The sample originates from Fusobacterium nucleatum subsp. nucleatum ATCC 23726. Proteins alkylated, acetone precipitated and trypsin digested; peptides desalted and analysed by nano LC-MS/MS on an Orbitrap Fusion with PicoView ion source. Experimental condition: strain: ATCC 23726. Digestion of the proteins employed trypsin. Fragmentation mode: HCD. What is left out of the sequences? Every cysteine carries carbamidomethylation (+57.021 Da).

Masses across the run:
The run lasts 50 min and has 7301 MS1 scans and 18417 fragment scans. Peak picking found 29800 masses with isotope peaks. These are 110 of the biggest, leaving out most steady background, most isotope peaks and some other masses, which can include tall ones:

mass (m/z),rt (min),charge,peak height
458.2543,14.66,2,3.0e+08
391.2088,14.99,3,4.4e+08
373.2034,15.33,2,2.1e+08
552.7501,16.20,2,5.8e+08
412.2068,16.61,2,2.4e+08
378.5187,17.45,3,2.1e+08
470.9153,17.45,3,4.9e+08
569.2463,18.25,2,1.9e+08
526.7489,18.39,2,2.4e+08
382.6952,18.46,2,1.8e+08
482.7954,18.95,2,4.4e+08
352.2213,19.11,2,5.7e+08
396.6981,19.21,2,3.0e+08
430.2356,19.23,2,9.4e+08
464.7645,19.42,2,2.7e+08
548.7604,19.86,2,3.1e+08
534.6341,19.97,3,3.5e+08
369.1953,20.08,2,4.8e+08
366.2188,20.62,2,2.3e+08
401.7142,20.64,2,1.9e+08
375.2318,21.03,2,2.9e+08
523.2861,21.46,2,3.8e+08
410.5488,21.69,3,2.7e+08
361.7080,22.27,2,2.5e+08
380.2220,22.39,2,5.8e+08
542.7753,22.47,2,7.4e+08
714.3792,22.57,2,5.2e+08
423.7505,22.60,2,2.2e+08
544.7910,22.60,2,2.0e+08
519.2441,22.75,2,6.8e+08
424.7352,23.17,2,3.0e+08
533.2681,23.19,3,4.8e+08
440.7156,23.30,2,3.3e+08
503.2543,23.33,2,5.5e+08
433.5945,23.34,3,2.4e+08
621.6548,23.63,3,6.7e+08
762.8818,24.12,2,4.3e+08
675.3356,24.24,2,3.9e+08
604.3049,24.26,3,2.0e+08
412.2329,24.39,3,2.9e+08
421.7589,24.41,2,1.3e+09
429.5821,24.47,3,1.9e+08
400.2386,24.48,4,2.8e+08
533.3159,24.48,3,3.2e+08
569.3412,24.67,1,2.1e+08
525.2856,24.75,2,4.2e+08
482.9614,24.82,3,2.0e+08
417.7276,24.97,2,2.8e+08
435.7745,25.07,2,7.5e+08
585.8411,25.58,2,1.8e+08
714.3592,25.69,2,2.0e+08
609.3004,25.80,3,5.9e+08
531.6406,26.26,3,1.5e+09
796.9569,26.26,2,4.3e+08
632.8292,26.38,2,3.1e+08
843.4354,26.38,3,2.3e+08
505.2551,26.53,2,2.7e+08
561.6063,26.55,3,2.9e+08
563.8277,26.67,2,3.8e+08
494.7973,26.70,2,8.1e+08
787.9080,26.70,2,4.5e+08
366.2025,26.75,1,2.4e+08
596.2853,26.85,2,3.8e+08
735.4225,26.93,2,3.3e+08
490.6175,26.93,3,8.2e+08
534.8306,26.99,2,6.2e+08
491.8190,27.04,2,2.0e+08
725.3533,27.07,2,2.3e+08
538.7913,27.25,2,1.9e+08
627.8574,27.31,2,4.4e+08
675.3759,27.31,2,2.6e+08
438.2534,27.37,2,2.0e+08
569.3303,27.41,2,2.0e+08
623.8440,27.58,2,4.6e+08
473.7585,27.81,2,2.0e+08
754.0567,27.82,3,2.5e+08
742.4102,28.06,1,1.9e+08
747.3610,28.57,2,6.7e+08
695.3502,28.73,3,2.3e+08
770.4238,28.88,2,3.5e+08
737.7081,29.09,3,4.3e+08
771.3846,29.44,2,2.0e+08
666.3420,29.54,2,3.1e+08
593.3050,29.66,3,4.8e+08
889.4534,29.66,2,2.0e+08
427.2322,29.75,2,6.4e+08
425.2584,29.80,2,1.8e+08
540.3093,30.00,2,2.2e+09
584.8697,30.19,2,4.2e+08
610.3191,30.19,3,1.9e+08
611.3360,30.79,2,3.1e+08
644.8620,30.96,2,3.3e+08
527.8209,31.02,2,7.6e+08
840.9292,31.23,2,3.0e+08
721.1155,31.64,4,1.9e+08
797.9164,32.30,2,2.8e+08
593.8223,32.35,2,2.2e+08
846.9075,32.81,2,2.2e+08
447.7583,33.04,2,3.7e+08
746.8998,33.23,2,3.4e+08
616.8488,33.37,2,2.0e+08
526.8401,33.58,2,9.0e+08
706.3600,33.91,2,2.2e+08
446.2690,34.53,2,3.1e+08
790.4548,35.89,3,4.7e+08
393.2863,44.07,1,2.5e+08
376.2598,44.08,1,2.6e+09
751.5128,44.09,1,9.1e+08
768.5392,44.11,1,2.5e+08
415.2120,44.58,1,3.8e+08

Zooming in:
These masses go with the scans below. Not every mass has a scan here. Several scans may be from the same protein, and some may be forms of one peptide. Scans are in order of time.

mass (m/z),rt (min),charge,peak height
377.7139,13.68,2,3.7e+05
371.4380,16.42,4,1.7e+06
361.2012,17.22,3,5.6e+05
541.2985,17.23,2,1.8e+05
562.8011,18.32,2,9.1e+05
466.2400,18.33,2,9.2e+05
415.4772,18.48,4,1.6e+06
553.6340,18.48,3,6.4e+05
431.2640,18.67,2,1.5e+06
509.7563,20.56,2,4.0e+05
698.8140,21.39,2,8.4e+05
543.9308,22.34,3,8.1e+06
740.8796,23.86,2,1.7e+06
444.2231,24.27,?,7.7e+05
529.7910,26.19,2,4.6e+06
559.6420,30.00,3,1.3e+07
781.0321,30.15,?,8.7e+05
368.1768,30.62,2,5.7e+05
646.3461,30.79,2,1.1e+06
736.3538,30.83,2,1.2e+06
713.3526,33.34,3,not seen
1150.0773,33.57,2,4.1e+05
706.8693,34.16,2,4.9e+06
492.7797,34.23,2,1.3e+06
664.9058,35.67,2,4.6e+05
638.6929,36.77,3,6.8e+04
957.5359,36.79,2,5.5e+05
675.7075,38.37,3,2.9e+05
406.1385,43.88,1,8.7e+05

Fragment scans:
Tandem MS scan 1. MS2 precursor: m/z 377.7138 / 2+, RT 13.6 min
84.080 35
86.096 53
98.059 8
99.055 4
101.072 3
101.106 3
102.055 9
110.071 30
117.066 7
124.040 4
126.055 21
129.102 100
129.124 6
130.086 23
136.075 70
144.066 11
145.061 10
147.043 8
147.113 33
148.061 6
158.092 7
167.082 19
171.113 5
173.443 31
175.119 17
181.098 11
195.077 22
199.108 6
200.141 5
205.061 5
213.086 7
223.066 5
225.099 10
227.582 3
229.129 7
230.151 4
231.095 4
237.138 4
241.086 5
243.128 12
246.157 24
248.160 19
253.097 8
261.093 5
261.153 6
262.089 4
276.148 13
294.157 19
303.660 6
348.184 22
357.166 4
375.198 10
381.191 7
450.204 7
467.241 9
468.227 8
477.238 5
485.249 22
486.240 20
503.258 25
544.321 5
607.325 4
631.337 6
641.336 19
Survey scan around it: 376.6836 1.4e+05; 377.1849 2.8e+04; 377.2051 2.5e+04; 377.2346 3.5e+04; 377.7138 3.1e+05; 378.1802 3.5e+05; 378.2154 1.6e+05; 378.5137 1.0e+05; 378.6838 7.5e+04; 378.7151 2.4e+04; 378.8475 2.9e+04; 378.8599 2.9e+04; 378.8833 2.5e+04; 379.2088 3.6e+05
Ions assigned:
147.11 → y1 +K
261.15 → y2 +N
348.18 → y3 +S
485.25 → y4 +H
243.13 → y4^2
641.34 → y6 +GV
171.11 → b2 +IG
129.10 → y1-H2O
130.09 → y1-NH3
467.24 → y4-H2O
468.23 → y4-NH3
294.16 → int. GVH
381.19 → int. GVHS
84.08 → imm K-NH3
86.10 → imm L/I
101.11 → imm K
110.07 → imm H
Ranking:
1) IGVHSNK (high)

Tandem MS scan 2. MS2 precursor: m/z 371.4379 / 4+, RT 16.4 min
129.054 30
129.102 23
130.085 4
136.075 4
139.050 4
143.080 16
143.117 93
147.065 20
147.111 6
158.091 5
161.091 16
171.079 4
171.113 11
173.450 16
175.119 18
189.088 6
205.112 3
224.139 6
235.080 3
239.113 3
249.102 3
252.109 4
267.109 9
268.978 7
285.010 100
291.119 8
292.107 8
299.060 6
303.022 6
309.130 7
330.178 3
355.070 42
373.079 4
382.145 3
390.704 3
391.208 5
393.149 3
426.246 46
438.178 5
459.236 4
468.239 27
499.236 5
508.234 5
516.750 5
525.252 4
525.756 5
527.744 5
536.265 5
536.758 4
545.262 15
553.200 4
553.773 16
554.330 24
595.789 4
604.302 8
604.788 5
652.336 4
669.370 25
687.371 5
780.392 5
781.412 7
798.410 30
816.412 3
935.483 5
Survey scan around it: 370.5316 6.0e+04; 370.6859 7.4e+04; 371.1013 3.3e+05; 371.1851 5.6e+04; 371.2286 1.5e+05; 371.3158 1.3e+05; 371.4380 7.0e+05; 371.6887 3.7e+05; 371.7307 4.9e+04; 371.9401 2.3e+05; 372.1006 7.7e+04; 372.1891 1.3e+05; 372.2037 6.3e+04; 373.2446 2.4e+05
Ions assigned: no assignments
Ranking: no peptide assigned

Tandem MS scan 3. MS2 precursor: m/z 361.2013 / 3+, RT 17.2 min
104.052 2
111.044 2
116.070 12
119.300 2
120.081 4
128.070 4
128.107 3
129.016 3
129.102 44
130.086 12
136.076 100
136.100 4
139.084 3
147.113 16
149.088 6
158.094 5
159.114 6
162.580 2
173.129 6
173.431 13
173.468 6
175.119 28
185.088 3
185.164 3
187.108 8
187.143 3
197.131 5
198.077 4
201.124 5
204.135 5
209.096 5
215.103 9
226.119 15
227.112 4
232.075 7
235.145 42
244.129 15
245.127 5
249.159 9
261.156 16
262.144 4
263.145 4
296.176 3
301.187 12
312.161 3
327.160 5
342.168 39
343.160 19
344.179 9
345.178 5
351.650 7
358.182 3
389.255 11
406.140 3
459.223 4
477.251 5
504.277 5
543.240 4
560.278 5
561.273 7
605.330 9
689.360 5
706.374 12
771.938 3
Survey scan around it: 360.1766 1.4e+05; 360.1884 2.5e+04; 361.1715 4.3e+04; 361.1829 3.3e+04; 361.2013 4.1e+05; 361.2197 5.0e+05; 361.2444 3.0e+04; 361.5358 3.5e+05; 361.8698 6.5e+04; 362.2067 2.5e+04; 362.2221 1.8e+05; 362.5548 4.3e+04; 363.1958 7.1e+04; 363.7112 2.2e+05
Ions assigned:
147.11 → y1 +K
261.16 → y2 +N
389.26 → y3 +K
504.28 → y4 +D
605.33 → y5 +T
706.37 → y6 +T
129.10 → y1-H2O
130.09 → y1-NH3
244.13 → y2-NH3
345.18 → y6-NH3^2
249.16 → a2
459.22 → int. TDKN
136.08 → imm Y
Ranking:
1) IYVTTDKNK (high)

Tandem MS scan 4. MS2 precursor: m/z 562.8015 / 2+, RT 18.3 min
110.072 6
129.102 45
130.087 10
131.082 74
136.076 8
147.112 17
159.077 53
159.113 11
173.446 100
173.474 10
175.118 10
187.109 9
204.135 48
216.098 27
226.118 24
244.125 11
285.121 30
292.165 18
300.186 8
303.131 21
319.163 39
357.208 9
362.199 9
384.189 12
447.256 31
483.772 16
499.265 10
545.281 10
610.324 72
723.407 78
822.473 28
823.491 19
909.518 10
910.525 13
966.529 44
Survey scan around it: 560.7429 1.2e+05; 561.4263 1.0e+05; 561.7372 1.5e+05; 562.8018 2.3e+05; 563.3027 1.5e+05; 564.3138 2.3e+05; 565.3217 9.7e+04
Ions assigned:
147.11 → y1 +K
204.14 → y2 +G
319.16 → y3 +D
447.26 → y4 +K
610.32 → y5 +Y
723.41 → y6 +I
822.47 → y7 +V
909.52 → y8 +S
966.53 → y9 +G
483.77 → y9^2
159.08 → b2 +SA
216.10 → b3 +G
303.13 → b4 +S
129.10 → y1-H2O
130.09 → y1-NH3
187.11 → y2-NH3
285.12 → b4-H2O
384.19 → b5-H2O
131.08 → a2
292.17 → int. YK
136.08 → imm Y
Ranking:
1) SAGSVIYKDGK (high)

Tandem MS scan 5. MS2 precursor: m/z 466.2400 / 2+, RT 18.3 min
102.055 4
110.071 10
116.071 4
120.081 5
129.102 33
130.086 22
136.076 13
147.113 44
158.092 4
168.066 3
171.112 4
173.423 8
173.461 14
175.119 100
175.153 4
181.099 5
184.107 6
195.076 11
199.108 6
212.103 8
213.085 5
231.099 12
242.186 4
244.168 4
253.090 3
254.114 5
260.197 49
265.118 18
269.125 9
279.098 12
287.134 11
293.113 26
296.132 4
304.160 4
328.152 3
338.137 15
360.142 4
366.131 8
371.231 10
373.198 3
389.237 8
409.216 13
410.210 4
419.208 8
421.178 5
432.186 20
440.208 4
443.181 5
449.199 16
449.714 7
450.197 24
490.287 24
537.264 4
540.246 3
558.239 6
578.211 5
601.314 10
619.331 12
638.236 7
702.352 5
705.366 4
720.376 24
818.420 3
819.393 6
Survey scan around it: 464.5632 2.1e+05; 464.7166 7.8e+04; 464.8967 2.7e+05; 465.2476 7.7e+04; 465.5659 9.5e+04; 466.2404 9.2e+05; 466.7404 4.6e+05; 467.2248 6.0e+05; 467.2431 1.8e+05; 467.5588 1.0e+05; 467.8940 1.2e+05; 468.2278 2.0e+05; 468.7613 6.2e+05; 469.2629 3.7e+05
Ions assigned:
147.11 → y1 +K
260.20 → y2 +I
389.24 → y3 +E
490.29 → y4 +T
619.33 → y5 +E
720.38 → y6 +T
409.22 → y7^2 +P
212.10 → b2 +NP
129.10 → y1-H2O
130.09 → y1-NH3
242.19 → y2-H2O
371.23 → y3-H2O
601.31 → y5-H2O
195.08 → b2-NH3
184.11 → a2
328.15 → int. PTE
360.14 → int. ETE
558.24 → int. PTETE
102.06 → imm E
Ranking:
1) NPTETEIK (high)

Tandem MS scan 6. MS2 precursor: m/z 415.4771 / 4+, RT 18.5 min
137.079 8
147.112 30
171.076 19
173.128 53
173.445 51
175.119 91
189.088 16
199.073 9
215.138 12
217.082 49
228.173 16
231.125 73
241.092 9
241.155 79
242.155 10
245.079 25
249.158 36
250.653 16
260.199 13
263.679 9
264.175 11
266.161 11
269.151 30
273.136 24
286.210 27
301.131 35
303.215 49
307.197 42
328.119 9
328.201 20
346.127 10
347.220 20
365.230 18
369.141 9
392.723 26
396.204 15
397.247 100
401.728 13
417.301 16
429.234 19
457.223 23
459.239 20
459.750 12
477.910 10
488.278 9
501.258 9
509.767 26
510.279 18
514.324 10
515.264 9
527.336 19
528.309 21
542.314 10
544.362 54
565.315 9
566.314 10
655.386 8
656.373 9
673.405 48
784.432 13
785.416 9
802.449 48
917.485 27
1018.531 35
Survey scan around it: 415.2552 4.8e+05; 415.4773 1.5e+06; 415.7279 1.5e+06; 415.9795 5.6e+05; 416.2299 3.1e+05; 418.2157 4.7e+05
Ions assigned:
175.12 → y1 +R
303.22 → y2 +K
544.36 → y4 +QL
673.41 → y5 +E
802.45 → y6 +E
401.73 → y6^2
917.49 → y7 +D
459.24 → y7^2
1018.53 → y8 +T
509.77 → y8^2
566.31 → y9^2 +I
477.91 → y11^3 +HY
228.17 → b2 +VK
365.23 → b3 +H
429.23 → b7^2
527.34 → y4-NH3
264.18 → y4-NH3^2
655.39 → y5-H2O
656.37 → y5-NH3
328.20 → y5-H2O^2
784.43 → y6-H2O
785.42 → y6-NH3
392.72 → y6-H2O^2
501.26 → y8-NH3^2
347.22 → b3-H2O
510.28 → b4-H2O
328.12 → int. TDE-H2O
346.13 → int. TDE
515.26 → int. HYIT
542.31 → int. KHYI
Ranking:
1) VKHYITDEEQLKR (high)

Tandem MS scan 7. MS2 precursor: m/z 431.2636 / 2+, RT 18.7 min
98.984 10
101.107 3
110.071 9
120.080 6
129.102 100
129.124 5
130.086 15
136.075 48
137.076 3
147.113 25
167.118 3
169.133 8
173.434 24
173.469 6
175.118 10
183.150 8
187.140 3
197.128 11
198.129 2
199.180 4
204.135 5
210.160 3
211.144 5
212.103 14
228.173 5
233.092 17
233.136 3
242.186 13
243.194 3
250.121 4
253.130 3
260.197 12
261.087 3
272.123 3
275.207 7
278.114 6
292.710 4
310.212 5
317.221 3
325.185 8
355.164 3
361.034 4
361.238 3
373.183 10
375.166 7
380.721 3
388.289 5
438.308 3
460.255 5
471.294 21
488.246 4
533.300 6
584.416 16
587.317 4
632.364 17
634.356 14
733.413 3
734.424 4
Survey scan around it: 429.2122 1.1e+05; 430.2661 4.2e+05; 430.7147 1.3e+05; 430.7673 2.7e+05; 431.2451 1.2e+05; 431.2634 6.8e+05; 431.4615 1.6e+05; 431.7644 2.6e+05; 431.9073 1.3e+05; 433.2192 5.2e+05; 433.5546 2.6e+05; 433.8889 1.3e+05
Ions assigned:
147.11 → y1 +K
260.20 → y2 +I
471.29 → y4 +PN
634.36 → y5 +Y
228.17 → b2 +KV
129.10 → y1-H2O
130.09 → y1-NH3
242.19 → y2-H2O
210.16 → b2-H2O
211.14 → b2-NH3
101.11 → a1
325.19 → int. PNI
375.17 → int. YPN
136.08 → imm Y
Ranking:
1) KVYPNIK (medium)

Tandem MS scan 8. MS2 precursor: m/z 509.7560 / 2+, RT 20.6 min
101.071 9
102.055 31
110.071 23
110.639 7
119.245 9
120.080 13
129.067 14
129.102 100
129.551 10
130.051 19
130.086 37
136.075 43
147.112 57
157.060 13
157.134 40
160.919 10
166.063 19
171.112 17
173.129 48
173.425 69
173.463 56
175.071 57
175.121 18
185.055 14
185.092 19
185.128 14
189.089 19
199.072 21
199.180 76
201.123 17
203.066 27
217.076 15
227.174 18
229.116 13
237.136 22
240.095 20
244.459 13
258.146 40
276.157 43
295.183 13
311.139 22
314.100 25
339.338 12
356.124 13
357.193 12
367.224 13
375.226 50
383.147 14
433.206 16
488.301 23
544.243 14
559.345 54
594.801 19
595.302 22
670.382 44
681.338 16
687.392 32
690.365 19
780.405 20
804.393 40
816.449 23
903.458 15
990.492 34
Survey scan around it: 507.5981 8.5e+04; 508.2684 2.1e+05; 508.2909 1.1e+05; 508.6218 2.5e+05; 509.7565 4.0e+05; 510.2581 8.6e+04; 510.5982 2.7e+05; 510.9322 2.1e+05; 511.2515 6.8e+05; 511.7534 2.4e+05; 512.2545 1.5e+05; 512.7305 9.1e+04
Ions assigned:
147.11 → y1 +K
276.16 → y2 +E
375.23 → y3 +V
488.30 → y4 +L
559.35 → y5 +A
687.39 → y6 +Q
816.45 → y7 +E
203.07 → b2 +DS
129.10 → y1-H2O
130.09 → y1-NH3
258.15 → y2-H2O
670.38 → y6-NH3
185.06 → b2-H2O
314.10 → b3-H2O
175.07 → a2
101.07 → imm Q
102.06 → imm E
Ranking:
1) DSEQALVEK (high)

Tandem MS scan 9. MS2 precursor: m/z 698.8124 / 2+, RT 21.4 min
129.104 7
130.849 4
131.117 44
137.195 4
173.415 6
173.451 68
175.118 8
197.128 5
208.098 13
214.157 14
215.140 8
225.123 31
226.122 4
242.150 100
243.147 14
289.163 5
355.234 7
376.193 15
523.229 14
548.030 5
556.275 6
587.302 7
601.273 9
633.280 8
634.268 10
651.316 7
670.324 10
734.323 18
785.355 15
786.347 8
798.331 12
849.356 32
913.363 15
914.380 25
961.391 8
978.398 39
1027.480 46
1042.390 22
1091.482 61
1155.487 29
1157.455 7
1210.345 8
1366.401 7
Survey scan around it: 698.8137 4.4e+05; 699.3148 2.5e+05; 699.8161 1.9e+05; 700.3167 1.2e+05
Ions assigned:
175.12 → y1 +R
289.16 → y2 +N
376.19 → y3 +S
523.23 → y4 +M(+15.99)
798.33 → y6 +M(+15.99)Q
913.36 → y7 +D
1042.39 → y8 +E
1155.49 → y9 +L
242.15 → b2 +LQ
355.23 → b3 +L
633.28 → y5-H2O
634.27 → y5-NH3
734.32 → y6-CH4SO
849.36 → y7-CH4SO
978.40 → y8-CH4SO
1091.48 → y9-CH4SO
225.12 → b2-NH3
214.16 → a2
Ranking:
1) LQLEDM(+15.99)QM(+15.99)SNR (high)

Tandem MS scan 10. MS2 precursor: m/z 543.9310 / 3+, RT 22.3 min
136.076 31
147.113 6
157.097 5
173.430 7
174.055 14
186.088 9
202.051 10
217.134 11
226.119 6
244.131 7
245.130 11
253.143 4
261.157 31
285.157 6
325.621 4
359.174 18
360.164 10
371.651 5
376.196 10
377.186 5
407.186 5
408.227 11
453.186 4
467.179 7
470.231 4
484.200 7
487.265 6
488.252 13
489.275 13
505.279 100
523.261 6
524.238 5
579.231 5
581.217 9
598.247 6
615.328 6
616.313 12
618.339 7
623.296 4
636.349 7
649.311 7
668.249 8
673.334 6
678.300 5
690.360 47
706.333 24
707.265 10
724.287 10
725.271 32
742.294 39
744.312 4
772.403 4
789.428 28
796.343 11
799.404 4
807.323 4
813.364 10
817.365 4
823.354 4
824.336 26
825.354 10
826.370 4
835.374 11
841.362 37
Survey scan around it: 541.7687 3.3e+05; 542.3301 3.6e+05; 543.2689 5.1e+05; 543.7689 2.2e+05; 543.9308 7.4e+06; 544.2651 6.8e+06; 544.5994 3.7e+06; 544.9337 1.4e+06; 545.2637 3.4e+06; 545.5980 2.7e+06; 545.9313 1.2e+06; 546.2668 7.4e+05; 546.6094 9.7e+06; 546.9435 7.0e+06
Ions assigned: no assignments
Ranking: no reliable match

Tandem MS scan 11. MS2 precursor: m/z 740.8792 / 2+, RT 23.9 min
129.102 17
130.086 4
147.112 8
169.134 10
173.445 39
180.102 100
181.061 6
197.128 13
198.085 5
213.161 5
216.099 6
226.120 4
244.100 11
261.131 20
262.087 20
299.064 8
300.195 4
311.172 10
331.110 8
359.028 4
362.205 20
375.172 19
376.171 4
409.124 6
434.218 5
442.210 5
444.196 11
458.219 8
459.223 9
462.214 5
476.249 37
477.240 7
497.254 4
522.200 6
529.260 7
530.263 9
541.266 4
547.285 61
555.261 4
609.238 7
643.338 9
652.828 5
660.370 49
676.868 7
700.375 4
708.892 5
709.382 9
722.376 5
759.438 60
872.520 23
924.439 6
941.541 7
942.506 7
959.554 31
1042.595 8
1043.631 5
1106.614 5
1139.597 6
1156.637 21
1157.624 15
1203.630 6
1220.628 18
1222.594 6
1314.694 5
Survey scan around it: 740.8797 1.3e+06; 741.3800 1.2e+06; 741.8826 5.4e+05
Ions assigned:
147.11 → y1 +K
362.21 → y3 +TN
476.25 → y4 +N
547.29 → y5 +A
660.37 → y6 +I
759.44 → y7 +V
872.52 → y8 +I
959.55 → y9 +S
1220.63 → y11 +NM(+15.99)
261.13 → b2 +LM(+15.99)
375.17 → b3 +N
522.20 → b4 +M(+15.99)
609.24 → b5 +S
129.10 → y1-H2O
130.09 → y1-NH3
459.22 → y4-NH3
530.26 → y5-NH3
643.34 → y6-NH3
941.54 → y9-H2O
1042.60 → y10-CH4SO
1156.64 → y11-CH4SO
197.13 → b2-CH4SO
311.17 → b3-CH4SO
213.16 → int. IV
216.10 → int. NT
262.09 → int. M(+15.99)N
300.20 → int. SIV
409.12 → int. M(+15.99)NM(+15.99)
Ranking:
1) LM(+15.99)NM(+15.99)SIVIANTNK (high)

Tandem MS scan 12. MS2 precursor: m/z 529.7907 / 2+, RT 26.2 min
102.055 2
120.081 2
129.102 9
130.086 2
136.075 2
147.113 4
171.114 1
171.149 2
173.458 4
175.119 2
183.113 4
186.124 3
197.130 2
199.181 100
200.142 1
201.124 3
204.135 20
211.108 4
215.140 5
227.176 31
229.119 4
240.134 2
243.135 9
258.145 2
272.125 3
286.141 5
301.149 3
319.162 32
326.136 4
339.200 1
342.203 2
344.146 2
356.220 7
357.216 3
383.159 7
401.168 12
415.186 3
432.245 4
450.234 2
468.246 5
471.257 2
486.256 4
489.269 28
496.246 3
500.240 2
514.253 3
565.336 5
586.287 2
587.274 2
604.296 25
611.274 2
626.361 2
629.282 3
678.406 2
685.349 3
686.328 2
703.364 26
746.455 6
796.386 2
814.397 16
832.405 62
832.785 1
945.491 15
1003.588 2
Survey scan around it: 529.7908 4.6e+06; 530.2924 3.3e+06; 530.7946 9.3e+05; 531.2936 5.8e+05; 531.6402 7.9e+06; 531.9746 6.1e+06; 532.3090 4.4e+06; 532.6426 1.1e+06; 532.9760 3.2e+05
Ions assigned:
147.11 → y1 +K
204.14 → y2 +G
319.16 → y3 +D
432.25 → y4 +I
489.27 → y5 +G
604.30 → y6 +D
703.36 → y7 +V
832.41 → y8 +E
945.49 → y9 +I
227.18 → b2 +II
356.22 → b3 +E
129.10 → y1-H2O
130.09 → y1-NH3
186.12 → y2-H2O
301.15 → y3-H2O
471.26 → y5-H2O
586.29 → y6-H2O
587.27 → y6-NH3
685.35 → y7-H2O
814.40 → y8-H2O
199.18 → a2
171.11 → int. GI
201.12 → int. EV-CO
211.11 → int. EV-H2O
215.14 → int. IE-CO
229.12 → int. EV
243.14 → int. IE
272.13 → int. VDG
286.14 → int. DGI
326.14 → int. EVD-H2O
342.20 → int. IEV
344.15 → int. EVD
401.17 → int. EVDG
102.06 → imm E
Ranking:
1) IIEVDGIDGK (high)

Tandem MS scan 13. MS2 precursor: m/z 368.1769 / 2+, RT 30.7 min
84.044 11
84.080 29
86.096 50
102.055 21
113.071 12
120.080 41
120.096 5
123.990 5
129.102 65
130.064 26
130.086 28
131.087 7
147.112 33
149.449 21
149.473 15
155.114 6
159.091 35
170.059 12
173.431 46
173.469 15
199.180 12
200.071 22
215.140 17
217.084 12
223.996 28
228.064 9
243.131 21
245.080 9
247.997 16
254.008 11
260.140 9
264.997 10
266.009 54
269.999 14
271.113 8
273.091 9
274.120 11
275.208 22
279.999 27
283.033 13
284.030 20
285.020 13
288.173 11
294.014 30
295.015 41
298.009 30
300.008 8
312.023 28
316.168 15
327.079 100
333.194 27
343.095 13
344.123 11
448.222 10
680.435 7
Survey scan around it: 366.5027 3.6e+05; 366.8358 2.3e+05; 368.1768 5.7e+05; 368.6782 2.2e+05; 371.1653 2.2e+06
Ions assigned: no assignments
Ranking: none found

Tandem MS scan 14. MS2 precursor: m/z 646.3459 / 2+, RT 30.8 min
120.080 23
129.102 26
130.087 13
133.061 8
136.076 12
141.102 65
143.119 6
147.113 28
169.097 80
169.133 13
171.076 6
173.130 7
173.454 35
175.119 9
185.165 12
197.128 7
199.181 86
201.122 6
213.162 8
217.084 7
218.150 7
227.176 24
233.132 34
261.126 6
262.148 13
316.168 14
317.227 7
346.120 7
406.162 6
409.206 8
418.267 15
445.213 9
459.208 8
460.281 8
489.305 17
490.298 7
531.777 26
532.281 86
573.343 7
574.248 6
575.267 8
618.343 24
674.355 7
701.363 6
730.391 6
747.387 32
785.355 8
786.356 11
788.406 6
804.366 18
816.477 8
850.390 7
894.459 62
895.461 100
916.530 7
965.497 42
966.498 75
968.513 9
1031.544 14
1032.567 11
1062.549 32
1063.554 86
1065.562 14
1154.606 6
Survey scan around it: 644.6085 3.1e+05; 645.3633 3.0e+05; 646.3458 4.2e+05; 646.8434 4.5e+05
Ions assigned:
147.11 → y1 +K
218.15 → y2 +A
460.28 → y4 +EI
916.53 → y8
1031.54 → y9 +D
261.13 → b2 +M(+15.99)L
129.10 → y1-H2O
130.09 → y1-NH3
201.12 → y2-NH3
197.13 → b2-CH4SO
233.13 → a2
Ranking:
1) M(+15.99)LDTEIIEIAK (fairly high)
Probably mixed in: IIPAFEEATGIK (2+, m/z 644.86): b2 227.18, y4 418.27, y5 489.31, y6 618.34, y7 747.39, y8 894.46, y9 965.50, y10 1062.55

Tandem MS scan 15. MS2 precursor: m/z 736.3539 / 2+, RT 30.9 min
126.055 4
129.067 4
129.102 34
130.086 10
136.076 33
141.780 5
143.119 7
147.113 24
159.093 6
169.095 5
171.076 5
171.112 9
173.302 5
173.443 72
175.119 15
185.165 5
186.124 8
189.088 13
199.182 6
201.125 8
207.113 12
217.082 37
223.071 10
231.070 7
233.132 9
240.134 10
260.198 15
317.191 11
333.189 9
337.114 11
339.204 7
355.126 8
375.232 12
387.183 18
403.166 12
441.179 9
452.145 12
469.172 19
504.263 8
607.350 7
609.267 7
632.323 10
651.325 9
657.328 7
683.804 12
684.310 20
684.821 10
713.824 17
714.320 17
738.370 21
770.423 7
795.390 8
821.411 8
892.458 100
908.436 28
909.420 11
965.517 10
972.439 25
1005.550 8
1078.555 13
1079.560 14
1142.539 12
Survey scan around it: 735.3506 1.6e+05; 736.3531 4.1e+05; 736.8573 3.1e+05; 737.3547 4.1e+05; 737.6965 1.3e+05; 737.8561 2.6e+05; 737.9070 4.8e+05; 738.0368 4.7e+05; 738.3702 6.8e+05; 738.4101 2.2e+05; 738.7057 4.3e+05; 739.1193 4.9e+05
Ions assigned:
147.11 → y1 +K
260.20 → y2 +L
504.26 → y4 +ED
651.33 → y5 +F
738.37 → y6 +S
972.44 → y8 +SM(+15.99)
1142.54 → y10 +GL
217.08 → b2 +TD
387.18 → b4 +LG
129.10 → y1-H2O
130.09 → y1-NH3
908.44 → y8-CH4SO
189.09 → a2
469.17 → int. SM(+15.99)SF
Ranking:
1) TDLGLSM(+15.99)SFEDLK (high)

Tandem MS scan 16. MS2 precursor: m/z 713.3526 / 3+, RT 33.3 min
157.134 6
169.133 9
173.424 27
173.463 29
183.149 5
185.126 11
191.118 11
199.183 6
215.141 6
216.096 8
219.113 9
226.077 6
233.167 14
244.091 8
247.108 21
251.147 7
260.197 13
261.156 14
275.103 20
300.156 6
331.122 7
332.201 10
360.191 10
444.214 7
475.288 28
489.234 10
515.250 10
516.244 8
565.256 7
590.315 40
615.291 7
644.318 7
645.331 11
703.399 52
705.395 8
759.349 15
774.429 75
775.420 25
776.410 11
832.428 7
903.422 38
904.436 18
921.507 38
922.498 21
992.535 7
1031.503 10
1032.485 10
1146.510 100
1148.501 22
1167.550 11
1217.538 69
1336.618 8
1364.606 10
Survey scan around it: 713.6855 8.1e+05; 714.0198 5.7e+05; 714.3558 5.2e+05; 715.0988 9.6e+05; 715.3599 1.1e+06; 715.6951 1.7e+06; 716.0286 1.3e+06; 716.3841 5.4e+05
Ions assigned: no assignments
Ranking: unidentified

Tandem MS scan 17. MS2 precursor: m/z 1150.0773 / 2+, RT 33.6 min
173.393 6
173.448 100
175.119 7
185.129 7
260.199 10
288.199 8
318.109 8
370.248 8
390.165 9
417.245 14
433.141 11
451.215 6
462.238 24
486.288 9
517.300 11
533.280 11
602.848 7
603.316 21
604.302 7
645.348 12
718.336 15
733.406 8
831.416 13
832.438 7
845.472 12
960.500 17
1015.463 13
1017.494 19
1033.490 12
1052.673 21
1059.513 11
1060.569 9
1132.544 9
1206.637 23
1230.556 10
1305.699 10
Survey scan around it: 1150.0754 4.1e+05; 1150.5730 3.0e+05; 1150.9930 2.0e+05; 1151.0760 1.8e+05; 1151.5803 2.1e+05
Ions assigned:
260.20 → y2 +IK
517.30 → y4 +EQ
645.35 → y5 +Q
845.47 → y7 +LS
960.50 → y8 +D
1206.64 → y10 +FV
1305.70 → y11 +V
185.13 → b2 +LA
370.25 → y3-H2O
Ranking:
1) LATDSYTNQVFVDLSQEQIK (fairly high)

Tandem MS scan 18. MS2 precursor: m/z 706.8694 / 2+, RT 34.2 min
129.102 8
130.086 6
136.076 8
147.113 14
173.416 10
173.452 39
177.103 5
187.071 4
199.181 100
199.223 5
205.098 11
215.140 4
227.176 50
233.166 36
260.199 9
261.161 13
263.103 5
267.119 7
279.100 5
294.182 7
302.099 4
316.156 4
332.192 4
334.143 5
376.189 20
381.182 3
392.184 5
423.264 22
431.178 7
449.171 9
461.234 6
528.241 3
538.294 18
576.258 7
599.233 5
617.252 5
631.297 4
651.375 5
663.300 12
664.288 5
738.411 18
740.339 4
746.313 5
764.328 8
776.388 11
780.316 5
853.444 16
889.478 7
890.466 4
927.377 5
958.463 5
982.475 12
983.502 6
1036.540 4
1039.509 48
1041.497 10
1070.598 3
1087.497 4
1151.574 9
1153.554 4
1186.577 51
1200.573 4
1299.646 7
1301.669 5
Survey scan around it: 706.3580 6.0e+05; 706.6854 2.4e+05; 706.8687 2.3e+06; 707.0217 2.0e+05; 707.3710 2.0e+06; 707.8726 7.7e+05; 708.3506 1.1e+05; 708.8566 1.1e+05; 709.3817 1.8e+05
Ions assigned:
147.11 → y1 +K
260.20 → y2 +L
423.26 → y3 +Y
538.29 → y4 +D
651.38 → y5 +L
738.41 → y6 +S
853.44 → y7 +D
982.48 → y8 +E
1039.51 → y9 +G
1186.58 → y10 +F
1299.65 → y11 +L
227.18 → b2 +IL
1153.55 → b10
129.10 → y1-H2O
130.09 → y1-NH3
199.18 → a2
177.10 → int. FG-CO
187.07 → int. GE
205.10 → int. FG
279.10 → int. DY
302.10 → int. GED
334.14 → int. FGE
392.18 → int. LDY
431.18 → int. DSLD
449.17 → int. FGED
136.08 → imm Y
Ranking:
1) ILFGEDSLDYLK (high)
Probably mixed in: FIDFLISDEGQK (2+, m/z 706.36): b2 261.16, b3 376.19, y6 663.30, y7 776.39, y9 1036.54, y10 1151.57

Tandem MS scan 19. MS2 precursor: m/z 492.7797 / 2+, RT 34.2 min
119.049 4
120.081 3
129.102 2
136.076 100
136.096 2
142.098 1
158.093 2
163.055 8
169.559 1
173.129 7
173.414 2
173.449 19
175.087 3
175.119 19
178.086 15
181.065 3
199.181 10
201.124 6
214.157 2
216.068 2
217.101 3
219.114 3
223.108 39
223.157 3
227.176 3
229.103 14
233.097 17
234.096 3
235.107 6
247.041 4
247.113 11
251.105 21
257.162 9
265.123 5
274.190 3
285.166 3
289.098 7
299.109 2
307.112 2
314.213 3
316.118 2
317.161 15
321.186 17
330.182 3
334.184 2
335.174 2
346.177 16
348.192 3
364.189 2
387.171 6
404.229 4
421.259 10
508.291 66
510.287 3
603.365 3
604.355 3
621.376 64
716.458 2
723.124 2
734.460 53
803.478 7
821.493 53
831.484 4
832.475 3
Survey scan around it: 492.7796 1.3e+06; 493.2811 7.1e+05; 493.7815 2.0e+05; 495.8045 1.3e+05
Ions assigned:
175.12 → y1 +R
274.19 → y2 +V
421.26 → y3 +F
508.29 → y4 +S
621.38 → y5 +L
734.46 → y6 +L
821.49 → y7 +S
251.11 → b2 +YS
364.19 → b3 +L
158.09 → y1-NH3
257.16 → y2-NH3
404.23 → y3-NH3
603.37 → y5-H2O
604.36 → y5-NH3
803.48 → y7-H2O
346.18 → b3-H2O
223.11 → a2
173.13 → int. SL-CO
199.18 → int. LL-CO
201.12 → int. SL
217.10 → int. SF-H2O
227.18 → int. LL
235.11 → int. SF
330.18 → int. LSF-H2O
348.19 → int. LSF
120.08 → imm F
136.08 → imm Y
Ranking:
1) YSLLSFVR (high)

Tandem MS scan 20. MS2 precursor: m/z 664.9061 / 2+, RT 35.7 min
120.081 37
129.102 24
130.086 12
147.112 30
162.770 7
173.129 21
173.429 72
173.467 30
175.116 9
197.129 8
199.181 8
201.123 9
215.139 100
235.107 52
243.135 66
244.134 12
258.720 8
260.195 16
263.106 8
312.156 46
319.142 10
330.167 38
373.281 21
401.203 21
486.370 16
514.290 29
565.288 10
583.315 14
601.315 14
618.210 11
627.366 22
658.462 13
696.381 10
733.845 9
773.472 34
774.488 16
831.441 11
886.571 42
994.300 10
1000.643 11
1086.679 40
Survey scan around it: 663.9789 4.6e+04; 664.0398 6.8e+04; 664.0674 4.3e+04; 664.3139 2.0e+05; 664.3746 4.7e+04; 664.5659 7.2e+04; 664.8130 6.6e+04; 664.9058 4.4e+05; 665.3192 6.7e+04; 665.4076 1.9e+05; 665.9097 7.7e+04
Ions assigned:
147.11 → y1 +K
260.20 → y2 +I
373.28 → y3 +L
486.37 → y4 +I
658.46 → y6 +TA
773.47 → y7 +D
886.57 → y8 +L
1086.68 → y10 +SI
243.14 → b2 +IE
330.17 → b3 +S
129.10 → y1-H2O
130.09 → y1-NH3
312.16 → b3-H2O
215.14 → a2
173.13 → int. SI-CO
201.12 → int. SI
401.20 → int. LDTA
Ranking:
1) IESILDTAILIK (high)

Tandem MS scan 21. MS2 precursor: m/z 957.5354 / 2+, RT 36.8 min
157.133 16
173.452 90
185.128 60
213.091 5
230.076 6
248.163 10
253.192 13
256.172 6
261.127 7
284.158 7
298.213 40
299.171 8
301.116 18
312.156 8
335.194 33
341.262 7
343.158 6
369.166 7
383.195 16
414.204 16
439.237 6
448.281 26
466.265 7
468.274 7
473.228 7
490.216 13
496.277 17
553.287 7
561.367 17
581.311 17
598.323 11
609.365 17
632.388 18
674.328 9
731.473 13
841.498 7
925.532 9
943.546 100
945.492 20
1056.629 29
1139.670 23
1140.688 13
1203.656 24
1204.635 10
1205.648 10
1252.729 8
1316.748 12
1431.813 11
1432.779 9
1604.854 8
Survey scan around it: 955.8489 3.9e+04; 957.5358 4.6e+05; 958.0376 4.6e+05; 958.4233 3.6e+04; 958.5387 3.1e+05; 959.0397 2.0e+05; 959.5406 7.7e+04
Ions assigned:
248.16 → y2 +TK
335.19 → y3 +S
448.28 → y4 +L
561.37 → y5 +L
632.39 → y6 +A
731.47 → y7 +V
943.55 → y9 +PD
1056.63 → y10 +L
1203.66 → y11 +M(+15.99)
1316.75 → y12 +L
185.13 → b2 +IA
298.21 → b3 +L
598.32 → b6 +AND
925.53 → y9-H2O
1139.67 → y11-CH4SO
466.27 → b5-NH3
157.13 → a2
230.08 → int. ND
261.13 → int. LM(+15.99)
299.17 → int. LAN
301.12 → int. AND
312.16 → int. PDV
383.20 → int. PDVA
496.28 → int. PDVAL
609.37 → int. PDVALL
Ranking:
1) IALANDLM(+15.99)LPDVALLSTK (high)

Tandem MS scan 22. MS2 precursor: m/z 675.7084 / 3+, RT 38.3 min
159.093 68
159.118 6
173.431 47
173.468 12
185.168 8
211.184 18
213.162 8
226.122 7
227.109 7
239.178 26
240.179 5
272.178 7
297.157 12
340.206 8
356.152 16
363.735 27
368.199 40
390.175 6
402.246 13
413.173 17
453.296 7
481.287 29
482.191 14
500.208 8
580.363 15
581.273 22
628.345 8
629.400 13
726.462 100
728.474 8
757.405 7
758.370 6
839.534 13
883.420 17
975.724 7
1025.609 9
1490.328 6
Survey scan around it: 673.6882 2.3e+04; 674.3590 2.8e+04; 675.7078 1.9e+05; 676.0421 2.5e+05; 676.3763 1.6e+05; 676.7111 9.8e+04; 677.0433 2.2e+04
Ions assigned: no assignments
Ranking: unknown

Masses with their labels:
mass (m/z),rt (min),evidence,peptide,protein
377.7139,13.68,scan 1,IGVHSNK,ltaE
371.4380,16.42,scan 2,not assigned,-
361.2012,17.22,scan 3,IYVTTDKNK,pgi
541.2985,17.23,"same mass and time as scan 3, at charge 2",IYVTTDKNK,pgi
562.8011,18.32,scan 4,SAGSVIYKDGK,MORN repeat protein (D5RAX9)
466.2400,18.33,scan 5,NPTETEIK,purL
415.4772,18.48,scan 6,VKHYITDEEQLKR,galK
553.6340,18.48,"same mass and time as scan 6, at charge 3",VKHYITDEEQLKR,galK
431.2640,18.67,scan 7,KVYPNIK (uncertain),"Heptosyltransferase (D5RB41), if the peptide is right"
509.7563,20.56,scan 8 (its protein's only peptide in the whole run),DSEQALVEK,leuS (rests on one peptide)
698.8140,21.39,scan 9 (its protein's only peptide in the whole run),LQLEDM(+15.99)QM(+15.99)SNR,"ABC transporter, ATP-binding protein (D5RBQ5) (rests on one peptide)"
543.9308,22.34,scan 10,not assigned,-
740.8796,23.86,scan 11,LM(+15.99)NM(+15.99)SIVIANTNK,a variant or close relative of galK
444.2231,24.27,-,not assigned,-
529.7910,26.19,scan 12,IIEVDGIDGK,ltaE
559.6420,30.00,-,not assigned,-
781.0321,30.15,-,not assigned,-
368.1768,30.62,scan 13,not assigned,-
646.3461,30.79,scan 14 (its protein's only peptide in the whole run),M(+15.99)LDTEIIEIAK,kdsD (rests on one peptide)
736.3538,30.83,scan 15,TDLGLSM(+15.99)SFEDLK,purL
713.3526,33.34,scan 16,not assigned,-
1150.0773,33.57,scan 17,LATDSYTNQVFVDLSQEQIK,ltaE
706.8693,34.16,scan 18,ILFGEDSLDYLK,adh
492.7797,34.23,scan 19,YSLLSFVR,adh
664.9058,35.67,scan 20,IESILDTAILIK,Heptosyltransferase (D5RB41)
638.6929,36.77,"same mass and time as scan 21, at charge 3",IALANDLM(+15.99)LPDVALLSTK,adh
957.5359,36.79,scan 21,IALANDLM(+15.99)LPDVALLSTK,adh
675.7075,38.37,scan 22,not assigned,-
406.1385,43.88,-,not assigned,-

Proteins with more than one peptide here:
- Scans 1, 12 and 17: 3 peptides of Beta-eliminating lyase (ltaE, D5RDS2). These scans cover residues 102-111, 255-261 and 277-296 of its 340 residues.
- Scans 5 and 15: 2 peptides of Phosphoribosylformylglycinamidine synthase (purL, D5RA32). These scans cover residues 186-198 and 210-217 of its 1249 residues.
- Scans 6 and 11: 2 peptides of Galactokinase (galK, Q8RHD0) or of its close relatives.
- Scans 18, 19 and 21: 3 peptides of Alcohol dehydrogenase, iron-dependent (adh, D5REA9). These scans cover residues 10-21, 146-163 and 303-310 of its 372 residues.